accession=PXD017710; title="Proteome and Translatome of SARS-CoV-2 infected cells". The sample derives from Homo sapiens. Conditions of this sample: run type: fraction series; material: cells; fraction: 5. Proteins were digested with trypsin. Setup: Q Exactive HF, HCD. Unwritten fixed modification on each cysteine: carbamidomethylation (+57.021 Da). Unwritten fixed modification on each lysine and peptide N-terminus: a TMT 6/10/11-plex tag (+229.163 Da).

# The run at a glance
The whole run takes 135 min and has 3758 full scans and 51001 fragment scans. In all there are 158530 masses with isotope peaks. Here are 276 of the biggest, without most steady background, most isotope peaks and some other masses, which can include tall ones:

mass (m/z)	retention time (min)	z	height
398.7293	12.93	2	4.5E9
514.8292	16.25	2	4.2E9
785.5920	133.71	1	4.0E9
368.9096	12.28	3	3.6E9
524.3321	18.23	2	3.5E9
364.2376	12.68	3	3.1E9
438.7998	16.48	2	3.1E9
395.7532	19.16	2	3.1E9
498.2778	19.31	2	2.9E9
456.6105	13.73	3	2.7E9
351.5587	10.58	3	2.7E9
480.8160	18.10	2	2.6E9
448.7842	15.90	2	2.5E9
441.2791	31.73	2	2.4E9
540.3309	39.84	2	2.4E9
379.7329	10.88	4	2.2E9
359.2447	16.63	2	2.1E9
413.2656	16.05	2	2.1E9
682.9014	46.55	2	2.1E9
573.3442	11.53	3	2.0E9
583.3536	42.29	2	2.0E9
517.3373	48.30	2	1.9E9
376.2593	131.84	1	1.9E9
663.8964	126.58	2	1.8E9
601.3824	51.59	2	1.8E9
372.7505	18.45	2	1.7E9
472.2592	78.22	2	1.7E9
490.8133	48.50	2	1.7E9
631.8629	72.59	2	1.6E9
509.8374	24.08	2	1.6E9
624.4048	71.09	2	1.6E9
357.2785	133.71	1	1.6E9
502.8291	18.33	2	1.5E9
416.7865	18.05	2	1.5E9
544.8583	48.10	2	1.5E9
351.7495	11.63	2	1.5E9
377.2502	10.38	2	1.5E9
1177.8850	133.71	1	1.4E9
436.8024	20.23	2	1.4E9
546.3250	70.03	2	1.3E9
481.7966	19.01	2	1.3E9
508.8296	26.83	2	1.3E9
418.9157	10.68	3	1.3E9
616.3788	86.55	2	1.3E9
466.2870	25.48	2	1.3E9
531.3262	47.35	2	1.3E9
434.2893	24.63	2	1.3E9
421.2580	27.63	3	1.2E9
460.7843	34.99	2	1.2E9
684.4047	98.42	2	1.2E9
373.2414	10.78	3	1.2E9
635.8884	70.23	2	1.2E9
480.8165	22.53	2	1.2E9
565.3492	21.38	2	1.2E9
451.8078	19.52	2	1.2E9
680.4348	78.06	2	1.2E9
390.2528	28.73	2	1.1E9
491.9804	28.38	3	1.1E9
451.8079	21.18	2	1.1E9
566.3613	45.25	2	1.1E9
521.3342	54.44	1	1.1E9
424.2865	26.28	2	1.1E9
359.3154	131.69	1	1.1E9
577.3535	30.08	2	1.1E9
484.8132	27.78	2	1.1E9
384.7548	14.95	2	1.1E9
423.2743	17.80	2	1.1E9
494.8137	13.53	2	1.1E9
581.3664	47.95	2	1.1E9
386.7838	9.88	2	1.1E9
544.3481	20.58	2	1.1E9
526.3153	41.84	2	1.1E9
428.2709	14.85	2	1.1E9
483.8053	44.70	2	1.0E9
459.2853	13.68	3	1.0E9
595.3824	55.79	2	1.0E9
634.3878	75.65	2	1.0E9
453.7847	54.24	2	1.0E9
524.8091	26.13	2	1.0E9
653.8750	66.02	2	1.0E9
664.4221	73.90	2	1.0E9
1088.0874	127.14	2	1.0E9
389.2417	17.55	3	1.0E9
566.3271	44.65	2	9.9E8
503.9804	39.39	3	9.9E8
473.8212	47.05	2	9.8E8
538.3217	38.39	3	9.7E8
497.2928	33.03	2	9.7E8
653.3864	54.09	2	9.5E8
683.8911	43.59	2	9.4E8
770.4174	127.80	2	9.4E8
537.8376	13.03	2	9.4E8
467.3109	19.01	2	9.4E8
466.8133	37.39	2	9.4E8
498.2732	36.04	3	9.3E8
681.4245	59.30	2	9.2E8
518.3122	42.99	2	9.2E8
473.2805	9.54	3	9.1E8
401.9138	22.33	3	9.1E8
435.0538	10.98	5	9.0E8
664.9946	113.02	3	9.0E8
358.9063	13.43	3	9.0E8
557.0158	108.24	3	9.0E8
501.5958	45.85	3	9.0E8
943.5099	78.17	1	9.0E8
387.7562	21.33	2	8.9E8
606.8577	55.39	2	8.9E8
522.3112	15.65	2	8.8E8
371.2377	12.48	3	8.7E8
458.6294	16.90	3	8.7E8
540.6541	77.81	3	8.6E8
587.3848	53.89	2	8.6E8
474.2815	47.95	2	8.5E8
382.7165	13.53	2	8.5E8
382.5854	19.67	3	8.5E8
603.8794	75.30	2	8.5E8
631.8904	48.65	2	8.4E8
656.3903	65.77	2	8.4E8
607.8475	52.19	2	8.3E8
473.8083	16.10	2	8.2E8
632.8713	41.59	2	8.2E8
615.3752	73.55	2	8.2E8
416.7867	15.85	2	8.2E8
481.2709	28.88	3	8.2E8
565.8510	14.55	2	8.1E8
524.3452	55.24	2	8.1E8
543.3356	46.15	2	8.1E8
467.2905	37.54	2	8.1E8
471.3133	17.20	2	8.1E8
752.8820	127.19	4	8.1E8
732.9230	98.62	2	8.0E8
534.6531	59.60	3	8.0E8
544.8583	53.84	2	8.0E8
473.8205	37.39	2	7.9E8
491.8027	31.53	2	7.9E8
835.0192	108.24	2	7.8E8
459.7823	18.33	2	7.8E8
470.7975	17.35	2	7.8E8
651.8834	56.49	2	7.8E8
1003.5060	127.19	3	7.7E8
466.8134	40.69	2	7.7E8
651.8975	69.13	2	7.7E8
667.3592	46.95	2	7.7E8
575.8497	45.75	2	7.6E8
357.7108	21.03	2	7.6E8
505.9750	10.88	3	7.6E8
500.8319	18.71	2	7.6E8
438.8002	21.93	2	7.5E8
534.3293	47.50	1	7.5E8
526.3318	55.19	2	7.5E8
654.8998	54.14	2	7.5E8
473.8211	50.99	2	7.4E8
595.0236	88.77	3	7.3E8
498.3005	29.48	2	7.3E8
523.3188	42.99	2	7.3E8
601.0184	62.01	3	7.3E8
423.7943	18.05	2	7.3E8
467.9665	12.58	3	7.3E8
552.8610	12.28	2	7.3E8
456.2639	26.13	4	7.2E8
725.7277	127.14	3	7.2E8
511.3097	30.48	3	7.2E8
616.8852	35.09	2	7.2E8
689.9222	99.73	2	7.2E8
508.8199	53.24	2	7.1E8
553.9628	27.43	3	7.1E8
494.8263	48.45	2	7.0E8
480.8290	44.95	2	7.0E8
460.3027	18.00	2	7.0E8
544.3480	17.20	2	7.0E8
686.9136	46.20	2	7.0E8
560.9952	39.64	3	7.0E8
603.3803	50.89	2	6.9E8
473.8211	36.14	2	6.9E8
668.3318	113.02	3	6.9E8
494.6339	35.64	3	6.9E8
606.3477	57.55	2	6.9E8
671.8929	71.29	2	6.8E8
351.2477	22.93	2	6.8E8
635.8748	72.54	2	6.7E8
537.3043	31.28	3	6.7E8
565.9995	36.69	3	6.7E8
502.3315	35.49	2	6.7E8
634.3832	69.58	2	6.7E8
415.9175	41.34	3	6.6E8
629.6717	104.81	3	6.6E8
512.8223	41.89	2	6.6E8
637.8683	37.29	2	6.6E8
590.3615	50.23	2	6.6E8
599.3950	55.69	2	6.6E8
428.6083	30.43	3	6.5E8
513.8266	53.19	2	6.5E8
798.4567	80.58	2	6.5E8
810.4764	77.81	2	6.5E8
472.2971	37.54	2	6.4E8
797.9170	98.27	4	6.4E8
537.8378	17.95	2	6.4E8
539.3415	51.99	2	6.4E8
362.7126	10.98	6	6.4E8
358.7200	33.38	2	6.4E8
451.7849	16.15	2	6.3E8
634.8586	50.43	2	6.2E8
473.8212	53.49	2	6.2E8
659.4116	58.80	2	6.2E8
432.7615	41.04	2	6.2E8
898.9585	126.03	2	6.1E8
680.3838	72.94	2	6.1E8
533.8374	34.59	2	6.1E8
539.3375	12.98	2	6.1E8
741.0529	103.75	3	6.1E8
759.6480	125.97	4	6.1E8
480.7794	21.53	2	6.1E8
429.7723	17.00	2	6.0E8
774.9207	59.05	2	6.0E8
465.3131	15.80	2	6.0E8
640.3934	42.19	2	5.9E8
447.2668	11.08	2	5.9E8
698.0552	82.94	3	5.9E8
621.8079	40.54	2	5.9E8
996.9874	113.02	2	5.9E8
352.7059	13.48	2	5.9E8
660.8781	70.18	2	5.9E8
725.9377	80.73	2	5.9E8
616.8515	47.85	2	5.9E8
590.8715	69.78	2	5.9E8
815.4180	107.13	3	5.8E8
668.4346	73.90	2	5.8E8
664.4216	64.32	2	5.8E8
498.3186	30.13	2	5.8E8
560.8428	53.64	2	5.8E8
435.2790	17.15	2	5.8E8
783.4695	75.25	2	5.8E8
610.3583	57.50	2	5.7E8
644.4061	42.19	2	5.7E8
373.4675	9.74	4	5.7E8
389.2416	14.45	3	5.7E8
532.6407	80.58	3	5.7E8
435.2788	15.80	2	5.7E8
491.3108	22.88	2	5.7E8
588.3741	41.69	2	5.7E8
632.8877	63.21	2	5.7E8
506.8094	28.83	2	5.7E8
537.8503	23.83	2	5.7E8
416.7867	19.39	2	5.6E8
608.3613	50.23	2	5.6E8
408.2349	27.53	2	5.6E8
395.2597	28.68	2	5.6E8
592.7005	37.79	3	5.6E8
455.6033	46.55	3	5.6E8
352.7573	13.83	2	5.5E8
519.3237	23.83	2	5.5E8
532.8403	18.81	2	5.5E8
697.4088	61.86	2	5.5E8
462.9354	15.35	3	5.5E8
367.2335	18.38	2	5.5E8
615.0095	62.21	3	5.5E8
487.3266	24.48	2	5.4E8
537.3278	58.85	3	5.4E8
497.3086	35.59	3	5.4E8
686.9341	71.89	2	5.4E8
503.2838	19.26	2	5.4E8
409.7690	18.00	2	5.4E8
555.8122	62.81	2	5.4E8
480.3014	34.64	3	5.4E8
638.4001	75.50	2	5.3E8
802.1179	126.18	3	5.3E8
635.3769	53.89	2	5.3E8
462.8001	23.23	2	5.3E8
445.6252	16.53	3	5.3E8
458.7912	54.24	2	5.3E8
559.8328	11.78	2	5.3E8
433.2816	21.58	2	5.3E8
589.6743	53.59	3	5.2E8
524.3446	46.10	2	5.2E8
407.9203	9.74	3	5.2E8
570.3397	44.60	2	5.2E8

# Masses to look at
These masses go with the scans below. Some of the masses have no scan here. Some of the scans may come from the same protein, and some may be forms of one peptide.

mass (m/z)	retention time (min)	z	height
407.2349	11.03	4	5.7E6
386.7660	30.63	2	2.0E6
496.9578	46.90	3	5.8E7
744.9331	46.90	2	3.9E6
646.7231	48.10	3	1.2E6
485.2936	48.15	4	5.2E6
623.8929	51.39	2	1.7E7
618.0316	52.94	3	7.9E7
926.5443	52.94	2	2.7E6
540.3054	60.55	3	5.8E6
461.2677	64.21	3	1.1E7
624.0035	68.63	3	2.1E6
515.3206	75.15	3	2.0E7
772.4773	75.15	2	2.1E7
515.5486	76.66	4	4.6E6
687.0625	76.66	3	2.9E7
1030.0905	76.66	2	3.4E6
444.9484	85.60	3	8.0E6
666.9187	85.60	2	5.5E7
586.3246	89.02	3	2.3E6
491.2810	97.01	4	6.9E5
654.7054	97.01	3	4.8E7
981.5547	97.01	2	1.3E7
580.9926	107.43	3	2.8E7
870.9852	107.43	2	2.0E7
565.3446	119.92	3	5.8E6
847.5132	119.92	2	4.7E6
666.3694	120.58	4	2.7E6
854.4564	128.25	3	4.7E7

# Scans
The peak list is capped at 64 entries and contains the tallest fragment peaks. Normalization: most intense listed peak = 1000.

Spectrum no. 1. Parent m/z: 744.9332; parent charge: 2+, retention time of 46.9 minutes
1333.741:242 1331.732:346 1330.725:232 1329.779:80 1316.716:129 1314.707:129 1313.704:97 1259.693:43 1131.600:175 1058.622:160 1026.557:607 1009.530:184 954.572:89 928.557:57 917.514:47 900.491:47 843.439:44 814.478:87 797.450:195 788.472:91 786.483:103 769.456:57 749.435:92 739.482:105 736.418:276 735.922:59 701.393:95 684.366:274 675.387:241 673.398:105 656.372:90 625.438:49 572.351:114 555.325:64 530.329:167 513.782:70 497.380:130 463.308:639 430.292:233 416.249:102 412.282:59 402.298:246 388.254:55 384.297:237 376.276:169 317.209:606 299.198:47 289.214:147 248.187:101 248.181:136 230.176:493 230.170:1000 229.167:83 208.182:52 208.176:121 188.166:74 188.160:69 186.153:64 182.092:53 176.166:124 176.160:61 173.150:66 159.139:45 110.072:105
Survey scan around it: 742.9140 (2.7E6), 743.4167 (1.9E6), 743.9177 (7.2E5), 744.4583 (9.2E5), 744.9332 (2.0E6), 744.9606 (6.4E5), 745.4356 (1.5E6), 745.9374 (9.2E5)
Peak labels: 376.276 [y1 +K]; 463.308 [y2 +S]; 675.387 [y4 +PD]; 788.472 [y5 +L]; 917.514 [y6 +E]; 416.249 [b1 +W]; 572.351 [b2 +R]; 701.393 [b3 +E]; 814.478 [b4 +L]; 1026.557 [b6 +PD]; 513.782 [b6^2]; 900.491 [y6-NH3]; 555.325 [b2-NH3]; 684.366 [b3-NH3]; 797.450 [b4-NH3]; 1009.530 [b6-NH3]; 388.254 [a1]; 673.398 [a3]; 786.483 [a4]; 735.922 [precursor-H2O^2]; 736.418 [precursor-NH3^2]; 230.170 [whole tag]
Assignment: WRELPDSK
Reliability: 0.99
From: Transcription factor A, mitochondrial (TFAM, Q00059)

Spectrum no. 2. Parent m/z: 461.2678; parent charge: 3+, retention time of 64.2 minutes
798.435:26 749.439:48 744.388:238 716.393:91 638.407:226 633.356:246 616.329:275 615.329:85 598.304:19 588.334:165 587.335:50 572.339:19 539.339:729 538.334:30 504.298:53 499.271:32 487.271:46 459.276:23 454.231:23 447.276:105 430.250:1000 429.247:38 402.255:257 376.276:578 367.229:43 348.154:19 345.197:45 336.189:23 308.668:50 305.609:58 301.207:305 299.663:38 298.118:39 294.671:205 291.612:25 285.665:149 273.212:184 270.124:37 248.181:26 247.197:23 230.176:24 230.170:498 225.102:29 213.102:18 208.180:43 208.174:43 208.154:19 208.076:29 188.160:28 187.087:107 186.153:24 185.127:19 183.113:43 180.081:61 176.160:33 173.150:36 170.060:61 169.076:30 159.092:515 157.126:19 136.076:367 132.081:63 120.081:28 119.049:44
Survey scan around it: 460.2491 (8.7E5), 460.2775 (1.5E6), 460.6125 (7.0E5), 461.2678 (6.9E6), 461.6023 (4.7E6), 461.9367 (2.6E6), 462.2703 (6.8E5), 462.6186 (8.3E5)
Peak labels: 376.276 [y1 +K]; 539.339 [y2 +Y]; 638.407 [y3 +V]; 301.207 [b1 +A]; 430.250 [b2 +E]; 616.329 [b3 +W]; 744.388 [b4 +Q]; 749.439 [y4-NH3]; 273.212 [a1]; 402.255 [a2]; 588.334 [a3]; 716.393 [a4]; 136.076 [immonium Y]; 159.092 [immonium W]; 230.170 [whole tag]
Assignment: AEWQVYK
Reliability: 0.99
From: Transcription factor A, mitochondrial (TFAM, Q00059)

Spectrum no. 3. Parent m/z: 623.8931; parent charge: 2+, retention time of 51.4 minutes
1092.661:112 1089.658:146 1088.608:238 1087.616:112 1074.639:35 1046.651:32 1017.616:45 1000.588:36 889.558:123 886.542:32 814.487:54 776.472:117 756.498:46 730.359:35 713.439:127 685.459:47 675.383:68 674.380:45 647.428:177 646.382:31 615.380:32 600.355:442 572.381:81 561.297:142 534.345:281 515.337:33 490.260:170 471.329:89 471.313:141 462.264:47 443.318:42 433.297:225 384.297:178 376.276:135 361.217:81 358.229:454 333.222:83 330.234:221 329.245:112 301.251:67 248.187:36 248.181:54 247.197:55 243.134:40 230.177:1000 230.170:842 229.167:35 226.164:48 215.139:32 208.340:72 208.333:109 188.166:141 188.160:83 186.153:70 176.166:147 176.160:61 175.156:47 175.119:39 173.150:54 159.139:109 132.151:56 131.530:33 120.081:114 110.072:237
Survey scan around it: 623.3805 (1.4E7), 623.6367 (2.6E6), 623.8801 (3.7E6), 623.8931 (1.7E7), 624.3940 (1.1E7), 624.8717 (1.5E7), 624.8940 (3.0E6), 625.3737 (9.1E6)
Peak labels: 376.276 [y1 +K]; 433.297 [y2 +G]; 534.345 [y3 +T]; 647.428 [y4 +L]; 776.472 [y5 +E]; 889.558 [y6 +I]; 358.229 [b1 +Q]; 471.313 [b2 +I]; 600.355 [b3 +E]; 713.439 [b4 +L]; 814.487 [b5 +T]; 330.234 [a1]; 443.318 [a2]; 615.380 [precursor-NH3^2]; 230.170 [whole tag]
Assignment: QIELTGK
Reliability: 0.80
Other contenders: QLEITGK (0.15)
From: Alkyldihydroxyacetonephosphate synthase, peroxisomal (AGPS, O00116) (or a close relative)

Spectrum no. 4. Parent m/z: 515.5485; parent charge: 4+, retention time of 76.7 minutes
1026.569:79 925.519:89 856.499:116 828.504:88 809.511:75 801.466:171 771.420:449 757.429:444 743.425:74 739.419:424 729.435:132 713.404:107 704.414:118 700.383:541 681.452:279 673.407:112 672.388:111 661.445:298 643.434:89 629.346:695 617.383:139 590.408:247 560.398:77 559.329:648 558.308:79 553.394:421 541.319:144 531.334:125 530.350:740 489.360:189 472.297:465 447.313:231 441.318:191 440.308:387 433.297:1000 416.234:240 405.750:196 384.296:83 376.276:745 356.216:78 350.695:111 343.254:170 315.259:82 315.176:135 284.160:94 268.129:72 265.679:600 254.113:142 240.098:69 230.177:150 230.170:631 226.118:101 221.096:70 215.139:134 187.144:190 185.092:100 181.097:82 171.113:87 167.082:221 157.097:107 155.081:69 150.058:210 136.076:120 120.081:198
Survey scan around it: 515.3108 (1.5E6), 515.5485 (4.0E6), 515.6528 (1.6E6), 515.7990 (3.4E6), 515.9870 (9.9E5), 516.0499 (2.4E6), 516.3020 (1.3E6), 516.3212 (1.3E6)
Peak labels: 376.276 [y1 +K]; 433.297 [y2 +G]; 530.350 [y3 +P]; 265.679 [y3^2]; 617.383 [y4 +S]; 704.414 [y5 +S]; 801.466 [y6 +P]; 343.254 [b1 +L]; 472.297 [b2 +E]; 559.329 [b3 +S]; 757.429 [b5 +PT]; 856.499 [b6 +V]; 541.319 [b3-H2O]; 739.419 [b5-H2O]; 925.519 [b7-H2O]; 1026.569 [b8-H2O]; 315.259 [a1]; 531.334 [a3]; 729.435 [a5]; 828.504 [a6]; 155.081 [internal-PG]; 157.097 [internal-SP-CO]; 167.082 [internal-SP-H2O]; 185.092 [internal-SP]; 187.144 [internal-TL-CO]; 215.139 [internal-TL]; 230.170 [whole tag]
Assignment: LESPTVSTLTPSSPGK
Reliability: 0.99
From: Pyrroline-5-carboxylate reductase 2 (PYCR2, Q96C36)

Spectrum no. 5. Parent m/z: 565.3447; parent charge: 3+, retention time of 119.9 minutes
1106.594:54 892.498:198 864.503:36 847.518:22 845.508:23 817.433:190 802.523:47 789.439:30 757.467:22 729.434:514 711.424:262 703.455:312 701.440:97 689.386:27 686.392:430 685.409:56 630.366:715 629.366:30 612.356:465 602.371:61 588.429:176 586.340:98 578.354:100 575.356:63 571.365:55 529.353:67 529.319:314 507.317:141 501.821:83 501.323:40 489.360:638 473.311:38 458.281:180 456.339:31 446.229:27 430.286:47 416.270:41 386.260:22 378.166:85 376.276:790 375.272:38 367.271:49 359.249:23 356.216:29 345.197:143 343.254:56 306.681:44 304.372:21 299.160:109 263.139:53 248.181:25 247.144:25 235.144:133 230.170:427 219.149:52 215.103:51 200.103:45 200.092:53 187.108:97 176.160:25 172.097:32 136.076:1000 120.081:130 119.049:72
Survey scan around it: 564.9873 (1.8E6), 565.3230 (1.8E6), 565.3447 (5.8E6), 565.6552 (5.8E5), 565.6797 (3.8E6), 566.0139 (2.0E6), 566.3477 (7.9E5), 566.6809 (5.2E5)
Peak labels: 376.276 [y1 +K]; 489.360 [y2 +L]; 588.429 [y3 +V]; 703.455 [y4 +D]; 802.523 [y5 +V]; 345.197 [b1 +D]; 458.281 [b2 +L]; 529.319 [b3 +A]; 630.366 [b4 +T]; 729.434 [b5 +V]; 892.498 [b6 +Y]; 1106.594 [b8 +VD]; 359.249 [y1-NH3]; 612.356 [b4-H2O]; 711.424 [b5-H2O]; 430.286 [a2]; 501.323 [a3]; 602.371 [a4]; 701.440 [a5]; 864.503 [a6]; 187.108 [internal-VD-CO]; 215.103 [internal-VD]; 235.144 [internal-VY-CO]; 263.139 [internal-VY]; 378.166 [internal-YVD]; 136.076 [immonium Y]; 230.170 [whole tag]
Assignment: DLATVYVDVLK
Reliability: 0.99
From: Apolipoprotein A-I (APOA1, P02647)
Probable co-eluting peptide: LIDDMVAQAMK, charge 3, m/z 564.99; its peaks: 456.339 [b2]; 507.317 [y2]; 571.365 [b3]; 578.354 [y3]; 686.392 [b4]; 817.433 [b5]

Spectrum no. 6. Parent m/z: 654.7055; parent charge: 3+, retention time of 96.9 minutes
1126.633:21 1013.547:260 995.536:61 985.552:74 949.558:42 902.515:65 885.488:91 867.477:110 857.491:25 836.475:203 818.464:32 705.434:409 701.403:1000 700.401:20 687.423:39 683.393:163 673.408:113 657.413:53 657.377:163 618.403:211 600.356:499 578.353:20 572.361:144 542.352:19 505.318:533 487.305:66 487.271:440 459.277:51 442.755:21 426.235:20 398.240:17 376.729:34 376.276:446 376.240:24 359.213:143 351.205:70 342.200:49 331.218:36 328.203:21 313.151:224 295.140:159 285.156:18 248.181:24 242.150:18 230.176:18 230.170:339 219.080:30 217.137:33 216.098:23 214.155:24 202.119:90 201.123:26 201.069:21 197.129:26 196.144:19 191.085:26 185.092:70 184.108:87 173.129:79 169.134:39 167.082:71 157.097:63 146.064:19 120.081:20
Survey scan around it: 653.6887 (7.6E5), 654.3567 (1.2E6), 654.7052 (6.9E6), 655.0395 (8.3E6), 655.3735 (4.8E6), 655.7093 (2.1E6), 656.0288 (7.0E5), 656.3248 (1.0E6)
Peak labels: 376.276 [y1 +K]; 505.318 [y2 +E]; 618.403 [y3 +L]; 705.434 [y4 +S]; 836.475 [y5 +M]; 949.558 [y6 +I]; 359.213 [b1 +E]; 487.271 [b2 +Q]; 600.356 [b3 +L]; 701.403 [b4 +T]; 885.488 [b6 +PS]; 1013.547 [b7 +Q]; 1126.633 [b8 +I]; 487.305 [y2-H2O]; 687.423 [y4-H2O]; 818.464 [y5-H2O]; 683.393 [b4-H2O]; 867.477 [b6-H2O]; 995.536 [b7-H2O]; 331.218 [a1]; 459.277 [a2]; 572.361 [a3]; 673.408 [a4]; 857.491 [a6]; 985.552 [a7]; 157.097 [internal-PS-CO]; 167.082 [internal-PS-H2O]; 173.129 [internal-SL-CO]; 185.092 [internal-PS]; 191.085 [internal-MS-CO]; 201.069 [internal-MS-H2O]; 201.123 [internal-SL]; 214.155 [internal-QL-CO]; 216.098 [internal-SQ]; 219.080 [internal-MS]; 242.150 [internal-QL]; 295.140 [internal-PSQ-H2O]; 313.151 [internal-PSQ]; 426.235 [internal-PSQI]; 230.170 [whole tag]
Assignment: EQLTPSQIMSLEK
Reliability: 0.99
From: Transcription factor A, mitochondrial (TFAM, Q00059)

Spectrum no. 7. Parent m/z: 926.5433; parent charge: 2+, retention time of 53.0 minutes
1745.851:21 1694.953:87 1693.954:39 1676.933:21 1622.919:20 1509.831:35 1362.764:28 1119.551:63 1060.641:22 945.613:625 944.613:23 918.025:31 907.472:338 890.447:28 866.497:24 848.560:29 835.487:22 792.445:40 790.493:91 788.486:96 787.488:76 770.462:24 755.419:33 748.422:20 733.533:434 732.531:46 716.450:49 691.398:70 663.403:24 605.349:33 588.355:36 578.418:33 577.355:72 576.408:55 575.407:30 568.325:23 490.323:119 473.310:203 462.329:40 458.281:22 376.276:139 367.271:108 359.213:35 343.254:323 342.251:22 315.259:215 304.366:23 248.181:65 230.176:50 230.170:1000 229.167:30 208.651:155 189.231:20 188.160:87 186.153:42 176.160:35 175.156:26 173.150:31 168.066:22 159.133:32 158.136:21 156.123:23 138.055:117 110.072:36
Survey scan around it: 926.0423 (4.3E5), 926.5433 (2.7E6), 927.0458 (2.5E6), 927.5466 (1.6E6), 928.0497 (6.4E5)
Peak labels: 376.276 [y1 +K]; 733.533 [y2 +K]; 848.560 [y3 +D]; 945.613 [y4 +P]; 1060.641 [y5 +D]; 1362.764 [y8 +SNT]; 1509.831 [y9 +F]; 755.419 [y9^2]; 343.254 [b1 +I]; 490.323 [b2 +F]; 577.355 [b3 +S]; 691.398 [b4 +N]; 792.445 [b5 +T]; 907.472 [b6 +D]; 1119.551 [b8 +PD]; 890.447 [b6-NH3]; 315.259 [a1]; 462.329 [a2]; 663.403 [a4]; 918.025 [precursor-NH3^2]; 230.170 [whole tag]
Assignment: IFSNTDPDKK
Reliability: 0.99
From: Endoribonuclease LACTB2 (LACTB2, Q53H82)

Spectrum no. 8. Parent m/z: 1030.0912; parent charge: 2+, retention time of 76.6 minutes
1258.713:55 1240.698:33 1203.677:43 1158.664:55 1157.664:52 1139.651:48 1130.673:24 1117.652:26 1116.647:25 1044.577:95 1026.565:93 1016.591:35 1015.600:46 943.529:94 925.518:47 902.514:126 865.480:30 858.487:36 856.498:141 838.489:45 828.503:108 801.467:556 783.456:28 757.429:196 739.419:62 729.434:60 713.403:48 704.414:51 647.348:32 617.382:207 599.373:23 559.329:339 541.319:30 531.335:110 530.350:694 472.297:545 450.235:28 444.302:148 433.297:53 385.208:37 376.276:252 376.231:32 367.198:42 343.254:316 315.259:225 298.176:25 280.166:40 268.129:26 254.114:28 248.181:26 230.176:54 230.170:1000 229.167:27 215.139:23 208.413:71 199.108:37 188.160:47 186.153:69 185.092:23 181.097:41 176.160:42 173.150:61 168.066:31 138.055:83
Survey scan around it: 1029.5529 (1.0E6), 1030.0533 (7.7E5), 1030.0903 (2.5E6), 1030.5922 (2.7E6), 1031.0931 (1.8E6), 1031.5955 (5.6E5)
Same neutral mass as scan 4, in a different charge state and at about the same time. The peaks in common include that scan's b5, b6, y1, y2, y3, y4, y5 and y6.
Peak labels: 376.276 [y1 +K]; 433.297 [y2 +G]; 530.350 [y3 +P]; 617.382 [y4 +S]; 704.414 [y5 +S]; 801.467 [y6 +P]; 902.514 [y7 +T]; 1015.600 [y8 +L]; 1116.647 [y9 +T]; 1203.677 [y10 +S]; 343.254 [b1 +L]; 472.297 [b2 +E]; 559.329 [b3 +S]; 757.429 [b5 +PT]; 856.498 [b6 +V]; 943.529 [b7 +S]; 1044.577 [b8 +T]; 1157.664 [b9 +L]; 1258.713 [b10 +T]; 599.373 [y4-H2O]; 783.456 [y6-H2O]; 541.319 [b3-H2O]; 739.419 [b5-H2O]; 838.489 [b6-H2O]; 925.518 [b7-H2O]; 1026.565 [b8-H2O]; 1139.651 [b9-H2O]; 1240.698 [b10-H2O]; 315.259 [a1]; 444.302 [a2]; 531.335 [a3]; 729.434 [a5]; 828.503 [a6]; 181.097 [internal-PT-H2O]; 185.092 [internal-SP]; 199.108 [internal-PT]; 215.139 [internal-TL]; 280.166 [internal-PTV-H2O]; 298.176 [internal-PTV]; 385.208 [internal-SPTV]; 230.170 [whole tag]; 1117.652 [y9+i]; 1158.664 [b9+i]
Assignment: LESPTVSTLTPSSPGK
Reliability: 0.99
From: Pyrroline-5-carboxylate reductase 2 (PYCR2, Q96C36)

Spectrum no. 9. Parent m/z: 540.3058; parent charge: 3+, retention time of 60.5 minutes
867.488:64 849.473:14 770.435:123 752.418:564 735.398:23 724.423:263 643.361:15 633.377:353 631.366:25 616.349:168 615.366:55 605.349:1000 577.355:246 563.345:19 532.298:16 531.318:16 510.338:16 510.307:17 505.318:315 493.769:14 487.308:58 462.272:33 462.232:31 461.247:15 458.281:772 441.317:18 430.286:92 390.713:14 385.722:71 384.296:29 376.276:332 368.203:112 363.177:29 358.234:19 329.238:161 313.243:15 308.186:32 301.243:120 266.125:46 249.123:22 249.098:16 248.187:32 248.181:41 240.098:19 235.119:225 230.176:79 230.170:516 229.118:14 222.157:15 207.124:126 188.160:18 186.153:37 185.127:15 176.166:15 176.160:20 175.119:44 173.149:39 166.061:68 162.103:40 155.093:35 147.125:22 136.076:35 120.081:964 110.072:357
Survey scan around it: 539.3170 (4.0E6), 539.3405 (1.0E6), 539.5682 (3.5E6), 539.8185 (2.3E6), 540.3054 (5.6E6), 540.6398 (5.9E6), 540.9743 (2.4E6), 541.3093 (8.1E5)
Peak labels: 376.276 [y1 +K]; 505.318 [y2 +E]; 633.377 [y3 +Q]; 770.435 [y4 +H]; 385.722 [y4^2]; 867.488 [y5 +P]; 329.238 [b1 +V]; 458.281 [b2 +E]; 605.349 [b3 +F]; 752.418 [b4 +F]; 849.473 [b5 +P]; 493.769 [b6^2 +H]; 487.308 [y2-H2O]; 615.366 [y3-H2O]; 616.349 [y3-NH3]; 308.186 [y3-H2O^2]; 301.243 [a1]; 430.286 [a2]; 577.355 [a3]; 724.423 [a4]; 207.124 [internal-PH-CO]; 235.119 [internal-PH]; 266.125 [internal-HQ]; 363.177 [internal-PHQ]; 110.072 [immonium H]; 120.081 [immonium F]; 230.170 [whole tag]
Assignment: VEFFPHQEK
Reliability: 0.99
From: RNA-binding protein 26 (RBM26, Q5T8P6)

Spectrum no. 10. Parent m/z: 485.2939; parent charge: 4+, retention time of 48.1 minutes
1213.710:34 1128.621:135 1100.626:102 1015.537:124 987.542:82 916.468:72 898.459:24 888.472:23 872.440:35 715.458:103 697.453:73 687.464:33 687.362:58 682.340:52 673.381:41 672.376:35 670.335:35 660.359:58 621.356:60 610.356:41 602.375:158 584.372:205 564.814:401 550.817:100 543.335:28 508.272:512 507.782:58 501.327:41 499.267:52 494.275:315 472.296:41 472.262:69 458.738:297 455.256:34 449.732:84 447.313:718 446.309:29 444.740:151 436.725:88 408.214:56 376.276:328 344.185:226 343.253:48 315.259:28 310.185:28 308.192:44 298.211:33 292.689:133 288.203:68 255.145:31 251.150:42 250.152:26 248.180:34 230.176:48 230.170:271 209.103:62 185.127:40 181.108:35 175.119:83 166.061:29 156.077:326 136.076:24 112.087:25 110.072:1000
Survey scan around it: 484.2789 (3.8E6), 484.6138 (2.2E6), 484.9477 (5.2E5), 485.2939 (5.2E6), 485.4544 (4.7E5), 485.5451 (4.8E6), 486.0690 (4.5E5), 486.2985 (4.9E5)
Peak labels: 376.276 [y1 +K]; 447.313 [y2 +A]; 584.372 [y3 +H]; 292.689 [y3^2]; 697.453 [y4 +L]; 687.362 [b4]; 344.185 [b4^2]; 408.214 [b5^2 +Q]; 916.468 [b6 +T]; 458.738 [b6^2]; 1015.537 [b7 +V]; 508.272 [b7^2]; 1128.621 [b8 +L]; 564.814 [b8^2]; 621.356 [b9^2 +I]; 670.335 [b4-NH3]; 898.459 [b6-H2O]; 449.732 [b6-H2O^2]; 499.267 [b7-H2O^2]; 888.472 [a6]; 987.542 [a7]; 1100.626 [a8]; 181.108 [internal-HA-CO]; 209.103 [internal-HA]; 251.150 [internal-LH]; 110.072 [immonium H]; 112.087 [immonium R-NH3]; 230.170 [whole tag]
Assignment: ERGDQTVLILHAK
Reliability: 0.99
From: Recombining binding protein suppressor of hairless (RBPJ, Q06330)

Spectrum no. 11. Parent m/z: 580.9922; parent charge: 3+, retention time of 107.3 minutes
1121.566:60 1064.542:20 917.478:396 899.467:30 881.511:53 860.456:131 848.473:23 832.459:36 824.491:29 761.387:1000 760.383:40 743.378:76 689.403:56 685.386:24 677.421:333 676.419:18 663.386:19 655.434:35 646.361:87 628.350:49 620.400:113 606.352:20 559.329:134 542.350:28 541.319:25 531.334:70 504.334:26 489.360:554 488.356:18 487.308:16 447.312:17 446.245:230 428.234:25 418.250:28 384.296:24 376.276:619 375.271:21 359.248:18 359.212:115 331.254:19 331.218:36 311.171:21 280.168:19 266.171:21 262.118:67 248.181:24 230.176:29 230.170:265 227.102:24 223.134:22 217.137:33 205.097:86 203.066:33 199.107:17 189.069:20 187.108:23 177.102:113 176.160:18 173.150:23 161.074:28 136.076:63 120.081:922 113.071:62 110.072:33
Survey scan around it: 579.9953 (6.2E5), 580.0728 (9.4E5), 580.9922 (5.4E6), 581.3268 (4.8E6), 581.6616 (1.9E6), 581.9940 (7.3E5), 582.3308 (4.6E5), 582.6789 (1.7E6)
Peak labels: 376.276 [y1 +K]; 489.360 [y2 +L]; 620.400 [y3 +M]; 677.421 [y4 +G]; 824.491 [y5 +F]; 881.511 [y6 +G]; 359.212 [b1 +E]; 446.245 [b2 +S]; 559.329 [b3 +I]; 646.361 [b4 +S]; 761.387 [b5 +D]; 860.456 [b6 +V]; 917.478 [b7 +G]; 1064.542 [b8 +F]; 1121.566 [b9 +G]; 359.248 [y1-NH3]; 428.234 [b2-H2O]; 541.319 [b3-H2O]; 628.350 [b4-H2O]; 743.378 [b5-H2O]; 899.467 [b7-H2O]; 331.218 [a1]; 418.250 [a2]; 531.334 [a3]; 832.459 [a6]; 161.074 [internal-GM-CO]; 177.102 [internal-GF-CO]; 189.069 [internal-GM]; 203.066 [internal-SD]; 205.097 [internal-GF]; 262.118 [internal-GFG]; 120.081 [immonium F]; 230.170 [whole tag]
Assignment: ESISDVGFGMLK
Reliability: 0.99
From: Alkyldihydroxyacetonephosphate synthase, peroxisomal (AGPS, O00116)

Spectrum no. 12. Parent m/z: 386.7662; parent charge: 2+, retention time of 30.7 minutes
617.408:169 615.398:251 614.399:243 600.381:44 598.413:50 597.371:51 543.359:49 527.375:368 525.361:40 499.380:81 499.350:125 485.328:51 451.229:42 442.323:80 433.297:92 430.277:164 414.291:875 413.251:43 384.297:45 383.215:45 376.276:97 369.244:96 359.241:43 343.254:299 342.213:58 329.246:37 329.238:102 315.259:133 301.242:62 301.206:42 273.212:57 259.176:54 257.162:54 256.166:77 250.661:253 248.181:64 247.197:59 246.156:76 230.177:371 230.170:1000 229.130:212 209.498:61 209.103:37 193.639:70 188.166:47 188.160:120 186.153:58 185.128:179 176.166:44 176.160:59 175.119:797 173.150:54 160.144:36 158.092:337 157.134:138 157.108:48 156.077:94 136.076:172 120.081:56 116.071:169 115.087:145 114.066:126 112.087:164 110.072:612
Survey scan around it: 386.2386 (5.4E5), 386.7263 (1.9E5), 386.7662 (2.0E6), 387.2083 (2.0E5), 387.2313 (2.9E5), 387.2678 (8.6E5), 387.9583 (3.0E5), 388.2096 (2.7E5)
Peak labels: none made
Assignment: no peptide assigned

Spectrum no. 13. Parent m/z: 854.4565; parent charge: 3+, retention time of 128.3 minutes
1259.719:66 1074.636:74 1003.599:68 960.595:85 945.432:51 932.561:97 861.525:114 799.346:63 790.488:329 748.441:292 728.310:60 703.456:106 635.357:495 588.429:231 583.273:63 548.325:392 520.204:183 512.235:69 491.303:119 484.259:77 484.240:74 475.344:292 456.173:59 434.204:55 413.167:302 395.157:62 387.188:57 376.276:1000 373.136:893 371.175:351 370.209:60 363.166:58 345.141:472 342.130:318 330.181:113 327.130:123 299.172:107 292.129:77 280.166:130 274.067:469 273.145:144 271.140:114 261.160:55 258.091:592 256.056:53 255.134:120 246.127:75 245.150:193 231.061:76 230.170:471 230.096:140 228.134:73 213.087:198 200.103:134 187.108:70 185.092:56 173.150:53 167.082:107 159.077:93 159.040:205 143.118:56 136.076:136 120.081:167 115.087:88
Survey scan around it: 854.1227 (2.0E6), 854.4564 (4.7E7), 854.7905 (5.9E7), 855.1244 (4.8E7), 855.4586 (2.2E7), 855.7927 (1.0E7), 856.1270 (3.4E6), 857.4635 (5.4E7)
Peak labels: none made
Assignment: unassigned

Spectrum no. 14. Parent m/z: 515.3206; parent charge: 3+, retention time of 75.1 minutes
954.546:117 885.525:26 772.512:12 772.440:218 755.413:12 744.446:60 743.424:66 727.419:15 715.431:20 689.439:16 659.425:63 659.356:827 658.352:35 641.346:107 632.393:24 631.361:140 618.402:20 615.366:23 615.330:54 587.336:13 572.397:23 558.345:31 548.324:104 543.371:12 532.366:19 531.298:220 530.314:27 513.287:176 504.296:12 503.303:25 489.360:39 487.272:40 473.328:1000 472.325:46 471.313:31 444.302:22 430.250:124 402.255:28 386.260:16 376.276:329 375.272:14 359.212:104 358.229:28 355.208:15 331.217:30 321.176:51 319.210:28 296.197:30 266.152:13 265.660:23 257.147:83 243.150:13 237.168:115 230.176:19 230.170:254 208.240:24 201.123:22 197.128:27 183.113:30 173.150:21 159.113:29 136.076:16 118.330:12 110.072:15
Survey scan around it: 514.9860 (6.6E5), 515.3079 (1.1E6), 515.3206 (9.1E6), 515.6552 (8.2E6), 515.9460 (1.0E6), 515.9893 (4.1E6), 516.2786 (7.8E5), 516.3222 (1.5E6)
Peak labels: 376.276 [y1 +K]; 473.328 [y2 +P]; 237.168 [y2^2]; 572.397 [y3 +V]; 659.425 [y4 +S]; 772.512 [y5 +L]; 359.212 [b1 +E]; 430.250 [b2 +A]; 531.298 [b3 +T]; 659.356 [b4 +Q]; 772.440 [b5 +I]; 885.525 [b6 +L]; 513.287 [b3-H2O]; 641.346 [b4-H2O]; 755.413 [b5-NH3]; 954.546 [b7-H2O]; 331.217 [a1]; 402.255 [a2]; 503.303 [a3]; 631.361 [a4]; 744.446 [a5]; 183.113 [internal-LS-H2O]; 197.128 [internal-VP]; 201.123 [internal-LS]; 230.170 [whole tag]
Assignment: EATQILSVPK
Reliability: 0.99
From: Lamina-associated polypeptide 2, isoform alpha (TMPO, P42166)

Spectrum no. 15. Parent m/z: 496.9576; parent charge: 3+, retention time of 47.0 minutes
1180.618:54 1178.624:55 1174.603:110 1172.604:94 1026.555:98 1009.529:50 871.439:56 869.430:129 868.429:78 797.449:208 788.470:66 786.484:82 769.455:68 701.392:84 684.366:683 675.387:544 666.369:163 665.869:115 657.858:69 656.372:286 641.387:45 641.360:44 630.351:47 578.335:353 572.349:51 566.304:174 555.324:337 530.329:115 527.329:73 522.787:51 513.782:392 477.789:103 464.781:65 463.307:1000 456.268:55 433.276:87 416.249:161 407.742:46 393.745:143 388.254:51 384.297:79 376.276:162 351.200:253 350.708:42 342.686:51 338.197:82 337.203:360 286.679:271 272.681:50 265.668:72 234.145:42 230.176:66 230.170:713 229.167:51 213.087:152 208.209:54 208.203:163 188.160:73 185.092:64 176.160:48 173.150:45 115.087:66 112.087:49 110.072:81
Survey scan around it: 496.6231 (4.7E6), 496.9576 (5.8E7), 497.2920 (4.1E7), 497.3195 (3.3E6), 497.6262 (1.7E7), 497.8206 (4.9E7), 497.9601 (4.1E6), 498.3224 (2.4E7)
The same neutral mass as scan 1, at another charge and at about the same time. The peaks in common include scan 1's b2, b3, b6, b6^2, y1, y2, y4 and y5.
Peak labels: 376.276 [y1 +K]; 463.307 [y2 +S]; 578.335 [y3 +D]; 675.387 [y4 +P]; 338.197 [y4^2]; 788.470 [y5 +L]; 416.249 [b1 +W]; 572.349 [b2 +R]; 286.679 [b2^2]; 701.392 [b3 +E]; 351.200 [b3^2]; 407.742 [b4^2 +L]; 456.268 [b5^2 +P]; 1026.555 [b6 +D]; 513.782 [b6^2]; 555.324 [b2-NH3]; 684.366 [b3-NH3]; 342.686 [b3-NH3^2]; 797.449 [b4-NH3]; 1009.529 [b6-NH3]; 388.254 [a1]; 185.092 [internal-PD-CO]; 213.087 [internal-PD]; 112.087 [immonium R-NH3]; 230.170 [whole tag]
Assignment: WRELPDSK
Reliability: 0.99
From: Transcription factor A, mitochondrial (TFAM, Q00059)

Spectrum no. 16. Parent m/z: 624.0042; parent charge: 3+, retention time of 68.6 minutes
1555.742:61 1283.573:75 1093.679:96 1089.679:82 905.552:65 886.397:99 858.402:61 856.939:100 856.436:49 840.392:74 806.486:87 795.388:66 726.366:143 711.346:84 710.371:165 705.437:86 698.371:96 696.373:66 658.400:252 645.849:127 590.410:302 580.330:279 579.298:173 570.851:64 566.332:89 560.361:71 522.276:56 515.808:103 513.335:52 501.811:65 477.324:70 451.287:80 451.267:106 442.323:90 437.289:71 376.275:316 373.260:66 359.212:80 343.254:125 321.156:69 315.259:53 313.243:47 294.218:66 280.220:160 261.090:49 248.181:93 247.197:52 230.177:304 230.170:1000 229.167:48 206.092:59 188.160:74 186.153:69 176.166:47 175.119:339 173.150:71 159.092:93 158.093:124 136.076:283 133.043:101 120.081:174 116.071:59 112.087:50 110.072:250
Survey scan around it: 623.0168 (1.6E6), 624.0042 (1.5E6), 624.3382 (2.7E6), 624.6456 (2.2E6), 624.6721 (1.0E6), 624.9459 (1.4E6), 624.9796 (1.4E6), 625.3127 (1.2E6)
Peak labels: 175.119 [y1 +R]; 451.267 [y3 +LY]; 711.346 [y5 +ME]; 840.392 [y6 +E]; 1283.573 [y9 +WQE]; 294.218 [b1^2 +K]; 451.287 [b3^2 +WQ]; 515.808 [b4^2 +E]; 580.330 [b5^2 +E]; 645.849 [b6^2 +M]; 710.371 [b7^2 +E]; 158.093 [y1-NH3]; 321.156 [y2-NH3]; 112.087 [immonium R-NH3]; 136.076 [immonium Y]; 159.092 [immonium W]; 230.170 [whole tag]
Assignment: KWQEEMELYR
Reliability: 0.99
From: Apolipoprotein A-I (APOA1, P02647)

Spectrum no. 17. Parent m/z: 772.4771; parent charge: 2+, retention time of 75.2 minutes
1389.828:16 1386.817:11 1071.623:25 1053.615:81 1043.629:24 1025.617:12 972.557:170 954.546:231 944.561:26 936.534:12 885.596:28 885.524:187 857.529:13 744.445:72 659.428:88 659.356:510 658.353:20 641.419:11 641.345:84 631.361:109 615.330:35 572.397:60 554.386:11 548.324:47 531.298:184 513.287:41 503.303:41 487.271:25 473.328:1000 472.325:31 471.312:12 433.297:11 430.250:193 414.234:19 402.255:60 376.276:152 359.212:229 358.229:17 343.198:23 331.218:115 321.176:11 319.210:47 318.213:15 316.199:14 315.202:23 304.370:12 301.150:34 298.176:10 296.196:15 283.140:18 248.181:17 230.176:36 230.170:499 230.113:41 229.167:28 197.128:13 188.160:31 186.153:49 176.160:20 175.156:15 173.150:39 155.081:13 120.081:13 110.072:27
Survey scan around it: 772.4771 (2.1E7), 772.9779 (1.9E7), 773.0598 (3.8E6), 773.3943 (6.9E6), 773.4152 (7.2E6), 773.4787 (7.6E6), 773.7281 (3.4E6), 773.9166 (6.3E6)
The same neutral mass as scan 14, in a different charge state and at about the same time. Recurring here: that scan's b2, b3, b4, b6, y1, y2, y3 and y4.
Peak labels: 376.276 [y1 +K]; 473.328 [y2 +P]; 572.397 [y3 +V]; 659.428 [y4 +S]; 885.596 [y6 +IL]; 359.212 [b1 +E]; 430.250 [b2 +A]; 531.298 [b3 +T]; 659.356 [b4 +Q]; 885.524 [b6 +IL]; 972.557 [b7 +S]; 1071.623 [b8 +V]; 554.386 [y3-H2O]; 641.419 [y4-H2O]; 513.287 [b3-H2O]; 641.345 [b4-H2O]; 954.546 [b7-H2O]; 1053.615 [b8-H2O]; 331.218 [a1]; 402.255 [a2]; 503.303 [a3]; 631.361 [a4]; 857.529 [a6]; 944.561 [a7]; 1043.629 [a8]; 197.128 [internal-VP]; 230.113 [internal-TQ]; 283.140 [internal-ATQ-H2O]; 301.150 [internal-ATQ]; 343.198 [internal-TQI]; 414.234 [internal-ATQI]; 230.170 [whole tag]
Assignment: EATQILSVPK
Reliability: 0.99
From: Lamina-associated polypeptide 2, isoform alpha (TMPO, P42166)

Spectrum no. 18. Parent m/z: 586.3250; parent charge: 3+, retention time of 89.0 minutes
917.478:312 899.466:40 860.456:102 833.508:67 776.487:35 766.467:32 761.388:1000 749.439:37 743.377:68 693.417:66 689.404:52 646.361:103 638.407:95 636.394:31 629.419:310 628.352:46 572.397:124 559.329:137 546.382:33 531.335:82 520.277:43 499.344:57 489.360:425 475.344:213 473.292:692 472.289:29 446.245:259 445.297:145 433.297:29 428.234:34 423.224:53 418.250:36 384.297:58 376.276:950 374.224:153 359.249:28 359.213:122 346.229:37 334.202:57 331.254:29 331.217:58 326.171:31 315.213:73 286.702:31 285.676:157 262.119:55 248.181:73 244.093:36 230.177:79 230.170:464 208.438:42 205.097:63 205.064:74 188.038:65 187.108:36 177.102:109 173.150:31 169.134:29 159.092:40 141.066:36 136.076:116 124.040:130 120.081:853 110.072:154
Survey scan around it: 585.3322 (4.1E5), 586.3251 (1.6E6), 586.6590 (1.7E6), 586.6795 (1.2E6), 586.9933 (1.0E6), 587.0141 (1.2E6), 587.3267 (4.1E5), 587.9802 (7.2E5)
Against scan 11, the neutral mass is about 16.00 Da heavier. Shared peaks include scan 11's b2, b3, b4, b5, b6, b7, y1 and y2. Shifted by that mass: scan 11's y3 to 636.394, y4 to 693.417.
Peak labels: 376.276 [y1 +K]; 489.360 [y2 +L]; 636.394 [y3 +M[+15.9949]]; 693.417 [y4 +G]; 359.213 [b1 +E]; 446.245 [b2 +S]; 559.329 [b3 +I]; 646.361 [b4 +S]; 761.388 [b5 +D]; 860.456 [b6 +V]; 917.478 [b7 +G]; 359.249 [y1-NH3]; 572.397 [y3-CH4SO]; 629.419 [y4-CH4SO]; 776.487 [y5-CH4SO]; 833.508 [y6-CH4SO]; 428.234 [b2-H2O]; 628.352 [b4-H2O]; 743.377 [b5-H2O]; 899.466 [b7-H2O]; 331.217 [a1]; 418.250 [a2]; 531.335 [a3]; 177.102 [internal-GF-CO]; 205.064 [internal-GM[+15.9949]]; 205.097 [internal-GF]; 262.119 [internal-GFG]; 120.081 [immonium F]; 230.170 [whole tag]
Assignment: ESISDVGFGM[+15.9949]LK
Reliability: 0.99
From: Alkyldihydroxyacetonephosphate synthase, peroxisomal (AGPS, O00116)

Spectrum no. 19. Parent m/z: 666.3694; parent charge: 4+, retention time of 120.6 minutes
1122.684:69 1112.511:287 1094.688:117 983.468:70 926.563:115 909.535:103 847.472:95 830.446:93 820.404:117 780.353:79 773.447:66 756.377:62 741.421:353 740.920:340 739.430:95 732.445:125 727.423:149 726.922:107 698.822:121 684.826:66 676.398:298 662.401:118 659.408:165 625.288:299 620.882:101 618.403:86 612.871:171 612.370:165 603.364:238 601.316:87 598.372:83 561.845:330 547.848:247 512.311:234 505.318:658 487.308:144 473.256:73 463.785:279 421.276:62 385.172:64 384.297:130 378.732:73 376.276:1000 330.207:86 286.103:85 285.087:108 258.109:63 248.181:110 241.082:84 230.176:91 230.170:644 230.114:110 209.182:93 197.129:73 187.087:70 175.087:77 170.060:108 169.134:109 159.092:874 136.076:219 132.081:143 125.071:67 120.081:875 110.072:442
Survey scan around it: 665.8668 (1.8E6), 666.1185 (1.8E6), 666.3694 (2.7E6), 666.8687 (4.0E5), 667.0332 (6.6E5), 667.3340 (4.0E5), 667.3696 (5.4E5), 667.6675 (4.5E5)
Peak labels: 376.276 [y1 +K]; 505.318 [y2 +E]; 618.403 [y3 +L]; 732.445 [y4 +N]; 847.472 [y5 +D]; 378.732 [b4^2]; 926.563 [b6 +LG]; 463.785 [b6^2]; 512.311 [b7^2 +P]; 1122.684 [b8 +V]; 561.845 [b8^2]; 612.370 [b9^2 +T]; 676.398 [b10^2 +Q]; 740.920 [b11^2 +E]; 487.308 [y2-H2O]; 830.446 [y5-NH3]; 739.430 [b4-NH3]; 909.535 [b6-NH3]; 603.364 [b9-H2O^2]; 1094.688 [a8]; 169.134 [internal-PV-CO]; 197.129 [internal-PV]; 230.114 [internal-TQ]; 258.109 [internal-EQ]; 120.081 [immonium F]; 159.092 [immonium W]; 230.170 [whole tag]; 612.871 [b9^2+i]; 741.421 [b11^2+i]
Assignment: LREQLGPVTQEFWDNLEK selected as M+2
Reliability: 0.99
From: Apolipoprotein A-I (APOA1, P02647)

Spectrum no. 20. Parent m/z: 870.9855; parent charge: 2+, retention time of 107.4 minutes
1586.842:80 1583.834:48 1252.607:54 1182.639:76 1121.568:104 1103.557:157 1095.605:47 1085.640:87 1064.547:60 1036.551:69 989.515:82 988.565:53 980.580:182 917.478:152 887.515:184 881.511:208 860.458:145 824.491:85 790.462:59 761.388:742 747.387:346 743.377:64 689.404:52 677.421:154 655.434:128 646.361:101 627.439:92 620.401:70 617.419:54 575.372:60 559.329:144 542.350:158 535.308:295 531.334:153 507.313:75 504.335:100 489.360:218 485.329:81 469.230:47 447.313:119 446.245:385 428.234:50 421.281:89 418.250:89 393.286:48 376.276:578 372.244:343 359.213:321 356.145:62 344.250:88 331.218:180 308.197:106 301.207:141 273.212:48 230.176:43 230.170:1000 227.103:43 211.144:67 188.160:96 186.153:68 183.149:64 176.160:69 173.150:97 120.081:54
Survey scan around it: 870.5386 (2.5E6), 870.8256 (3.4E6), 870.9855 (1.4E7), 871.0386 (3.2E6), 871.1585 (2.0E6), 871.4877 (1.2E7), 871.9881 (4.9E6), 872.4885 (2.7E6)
The same neutral mass as scan 11, in a different charge state and at about the same time. The peaks in common include scan 11's b8, b9, y1, y2, y3, y4, y5 and y6.
Peak labels: 376.276 [y1 +K]; 489.360 [y2 +L]; 620.401 [y3 +M]; 677.421 [y4 +G]; 824.491 [y5 +F]; 881.511 [y6 +G]; 980.580 [y7 +V]; 1095.605 [y8 +D]; 1182.639 [y9 +S]; 359.213 [b1 +E]; 446.245 [b2 +S]; 559.329 [b3 +I]; 646.361 [b4 +S]; 761.388 [b5 +D]; 860.458 [b6 +V]; 917.478 [b7 +G]; 1064.547 [b8 +F]; 1121.568 [b9 +G]; 1252.607 [b10 +M]; 428.234 [b2-H2O]; 743.377 [b5-H2O]; 1103.557 [b9-H2O]; 331.218 [a1]; 418.250 [a2]; 531.334 [a3]; 1036.551 [a8]; 120.081 [immonium F]; 230.170 [whole tag]
Assignment: ESISDVGFGMLK
Reliability: 0.99
From: Alkyldihydroxyacetonephosphate synthase, peroxisomal (AGPS, O00116)
Probable co-eluting peptide: AAYPDLENPPLLVTPSQQAK, charge 3, m/z 870.82; its peaks: 372.244 [b2]; 447.313 [y2]; 535.308 [b3]; 575.372 [y3]; 747.387 [b5]; 790.462 [y5]; 887.515 [y6]; 988.565 [y7]; 989.515 [b7]

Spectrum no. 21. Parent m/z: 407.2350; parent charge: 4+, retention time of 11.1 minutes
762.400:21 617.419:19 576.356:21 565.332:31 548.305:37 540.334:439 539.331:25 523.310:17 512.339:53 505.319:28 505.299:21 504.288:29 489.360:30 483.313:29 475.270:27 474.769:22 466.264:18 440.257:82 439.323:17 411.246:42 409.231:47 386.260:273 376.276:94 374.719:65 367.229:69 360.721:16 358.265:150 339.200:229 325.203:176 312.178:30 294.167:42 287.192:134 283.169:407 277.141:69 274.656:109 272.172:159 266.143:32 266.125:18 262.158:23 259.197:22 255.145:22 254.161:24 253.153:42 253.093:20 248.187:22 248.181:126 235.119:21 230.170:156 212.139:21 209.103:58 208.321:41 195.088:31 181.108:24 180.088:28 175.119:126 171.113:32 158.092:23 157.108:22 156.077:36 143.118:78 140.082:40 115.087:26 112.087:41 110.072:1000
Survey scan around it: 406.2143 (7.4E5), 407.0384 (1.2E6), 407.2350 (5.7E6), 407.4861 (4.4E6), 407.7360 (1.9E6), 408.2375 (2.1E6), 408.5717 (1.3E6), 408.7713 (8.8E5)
Peak labels: 175.119 [y1 +R]; 272.172 [y2 +P]; 565.332 [y4 +HR]; 283.169 [y4^2]; 475.270 [y8^2]; 287.192 [b1 +G]; 386.260 [b2 +V]; 483.313 [b3 +P]; 540.334 [b4 +G]; 339.200 [b5^2 +H]; 374.719 [b6^2 +A]; 157.108 [y1-H2O]; 158.092 [y1-NH3]; 254.161 [y2-H2O]; 255.145 [y2-NH3]; 411.246 [y3-NH3]; 548.305 [y4-NH3]; 274.656 [y4-NH3^2]; 762.400 [y6-NH3]; 466.264 [y8-H2O^2]; 259.197 [a1]; 358.265 [a2]; 512.339 [a4]; 143.118 [internal-AV-CO]; 171.113 [internal-AV]; 181.108 [internal-HA-CO]; 195.088 [internal-GH]; 209.103 [internal-HA]; 253.093 [internal-DH]; 266.125 [internal-GHA]; 294.167 [internal-HR]; 110.072 [immonium H]; 112.087 [immonium R-NH3]; 230.170 [whole tag]
Assignment: GVPGHAVVDHRPR
Reliability: 0.99
From: RNA-binding protein 26 (RBM26, Q5T8P6)

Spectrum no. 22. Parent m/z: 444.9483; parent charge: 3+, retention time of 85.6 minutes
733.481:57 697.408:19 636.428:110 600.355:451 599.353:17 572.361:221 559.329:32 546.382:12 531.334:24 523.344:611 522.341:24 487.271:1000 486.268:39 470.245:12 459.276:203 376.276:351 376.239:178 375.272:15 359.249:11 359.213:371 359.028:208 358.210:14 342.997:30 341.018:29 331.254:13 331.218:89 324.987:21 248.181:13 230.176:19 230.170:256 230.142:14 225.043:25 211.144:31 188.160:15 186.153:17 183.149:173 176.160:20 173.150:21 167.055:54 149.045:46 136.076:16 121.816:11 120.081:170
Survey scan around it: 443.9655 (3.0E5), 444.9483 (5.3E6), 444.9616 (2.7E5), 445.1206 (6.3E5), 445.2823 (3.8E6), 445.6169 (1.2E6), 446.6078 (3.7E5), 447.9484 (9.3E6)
Peak labels: 376.276 [y1 +K]; 523.344 [y2 +F]; 636.428 [y3 +I]; 733.481 [y4 +P]; 359.213 [b1 +E]; 487.271 [b2 +Q]; 600.355 [b3 +L]; 697.408 [b4 +P]; 359.249 [y1-NH3]; 470.245 [b2-NH3]; 331.218 [a1]; 459.276 [a2]; 572.361 [a3]; 183.149 [internal-LP-CO]; 211.144 [internal-LP]; 358.210 [internal-PIF]; 120.081 [immonium F]; 230.170 [whole tag]
Assignment: EQLPIFK
Reliability: 0.99
From: Transcription factor A, mitochondrial (TFAM, Q00059)

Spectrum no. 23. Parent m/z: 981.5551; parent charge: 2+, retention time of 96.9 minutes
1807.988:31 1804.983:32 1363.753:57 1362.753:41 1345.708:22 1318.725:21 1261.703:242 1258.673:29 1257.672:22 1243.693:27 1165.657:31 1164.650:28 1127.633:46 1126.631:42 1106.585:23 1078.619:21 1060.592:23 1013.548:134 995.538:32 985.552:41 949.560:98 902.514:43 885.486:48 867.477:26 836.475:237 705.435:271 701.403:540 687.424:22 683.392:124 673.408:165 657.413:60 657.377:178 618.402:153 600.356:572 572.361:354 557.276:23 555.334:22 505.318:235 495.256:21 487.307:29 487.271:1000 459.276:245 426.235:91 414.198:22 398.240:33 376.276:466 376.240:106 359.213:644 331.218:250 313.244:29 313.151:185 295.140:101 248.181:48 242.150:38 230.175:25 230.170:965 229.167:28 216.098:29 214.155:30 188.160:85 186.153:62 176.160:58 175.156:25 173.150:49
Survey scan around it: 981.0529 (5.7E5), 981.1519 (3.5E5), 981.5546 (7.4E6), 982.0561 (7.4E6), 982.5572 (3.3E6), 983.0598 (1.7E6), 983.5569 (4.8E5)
Same neutral mass as scan 6, at another charge and at about the same time. Shared peaks include that scan's b7, b8, y1, y2, y3, y4, y5 and y6.
Peak labels: 376.276 [y1 +K]; 505.318 [y2 +E]; 618.402 [y3 +L]; 705.435 [y4 +S]; 836.475 [y5 +M]; 949.560 [y6 +I]; 1164.650 [y8 +SQ]; 1261.703 [y9 +P]; 1362.753 [y10 +T]; 359.213 [b1 +E]; 487.271 [b2 +Q]; 600.356 [b3 +L]; 701.403 [b4 +T]; 885.486 [b6 +PS]; 1013.548 [b7 +Q]; 1126.631 [b8 +I]; 1257.672 [b9 +M]; 487.307 [y2-H2O]; 687.424 [y4-H2O]; 1060.592 [y7-NH3]; 1243.693 [y9-H2O]; 683.392 [b4-H2O]; 867.477 [b6-H2O]; 995.538 [b7-H2O]; 331.218 [a1]; 459.276 [a2]; 572.361 [a3]; 673.408 [a4]; 985.552 [a7]; 214.155 [internal-QL-CO]; 216.098 [internal-SQ]; 242.150 [internal-QL]; 295.140 [internal-PSQ-H2O]; 313.151 [internal-PSQ]; 414.198 [internal-TPSQ]; 426.235 [internal-PSQI]; 557.276 [internal-PSQIM]; 230.170 [whole tag]; 1127.633 [b8+i]; 1165.657 [y8+i]; 1258.673 [b9+i]; 1363.753 [y10+i]
Assignment: EQLTPSQIMSLEK
Reliability: 0.99
From: Transcription factor A, mitochondrial (TFAM, Q00059)

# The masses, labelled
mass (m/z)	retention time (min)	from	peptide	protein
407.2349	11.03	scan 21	GVPGHAVVDHRPR	RBM26
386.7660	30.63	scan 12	unknown	-
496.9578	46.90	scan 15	WRELPDSK	TFAM
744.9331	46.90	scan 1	WRELPDSK	TFAM
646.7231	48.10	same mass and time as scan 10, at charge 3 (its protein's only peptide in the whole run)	ERGDQTVLILHAK	RBPJ (rests on one peptide)
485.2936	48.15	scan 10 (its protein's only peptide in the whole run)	ERGDQTVLILHAK	RBPJ (rests on one peptide)
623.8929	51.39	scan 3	QIELTGK (I or L uncertain)	AGPS (or a close relative)
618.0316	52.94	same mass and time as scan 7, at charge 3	IFSNTDPDKK	LACTB2
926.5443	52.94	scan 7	IFSNTDPDKK	LACTB2
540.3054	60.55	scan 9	VEFFPHQEK	RBM26
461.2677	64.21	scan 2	AEWQVYK	TFAM
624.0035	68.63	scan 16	KWQEEMELYR	APOA1
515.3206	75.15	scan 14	EATQILSVPK	TMPO
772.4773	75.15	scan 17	EATQILSVPK	TMPO
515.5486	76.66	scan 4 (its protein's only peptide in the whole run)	LESPTVSTLTPSSPGK	PYCR2 (rests on one peptide)
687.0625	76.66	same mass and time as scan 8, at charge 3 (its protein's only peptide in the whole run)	LESPTVSTLTPSSPGK	PYCR2 (rests on one peptide)
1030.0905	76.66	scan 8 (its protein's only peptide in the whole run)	LESPTVSTLTPSSPGK	PYCR2 (rests on one peptide)
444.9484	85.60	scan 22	EQLPIFK	TFAM
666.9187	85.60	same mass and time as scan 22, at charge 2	EQLPIFK	TFAM
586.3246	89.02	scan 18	ESISDVGFGM[+15.9949]LK	AGPS
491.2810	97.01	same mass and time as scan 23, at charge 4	EQLTPSQIMSLEK	TFAM
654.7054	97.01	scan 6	EQLTPSQIMSLEK	TFAM
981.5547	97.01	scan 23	EQLTPSQIMSLEK	TFAM
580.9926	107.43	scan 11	ESISDVGFGMLK	AGPS
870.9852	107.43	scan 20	ESISDVGFGMLK	AGPS
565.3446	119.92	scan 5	DLATVYVDVLK	APOA1
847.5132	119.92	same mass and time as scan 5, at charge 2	DLATVYVDVLK	APOA1
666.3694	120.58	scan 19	LREQLGPVTQEFWDNLEK selected as M+2	APOA1
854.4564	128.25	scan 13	unknown	-

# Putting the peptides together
- Scans 1, 2, 6, 15, 22 and 23: 4 peptides of Transcription factor A, mitochondrial (TFAM, Q00059). These scans cover residues 63-69, 88-95, 105-111 and 119-131 of its 246 residues.
- Scans 3, 11, 18 and 20: 2 peptides of Alkyldihydroxyacetonephosphate synthase, peroxisomal (AGPS, O00116). These scans cover residues 110-116 and 629-640 of its 658 residues. 1 of the peptides could also come from a close relative.
- Scans 5, 16 and 19: 3 peptides of Apolipoprotein A-I (APOA1, P02647). These scans cover residues 37-47, 84-101 and 131-140 of its 267 residues.
- Scans 9 and 21: 2 peptides of RNA-binding protein 26 (RBM26, Q5T8P6). These scans cover residues 95-103 and 879-891 of its 1007 residues.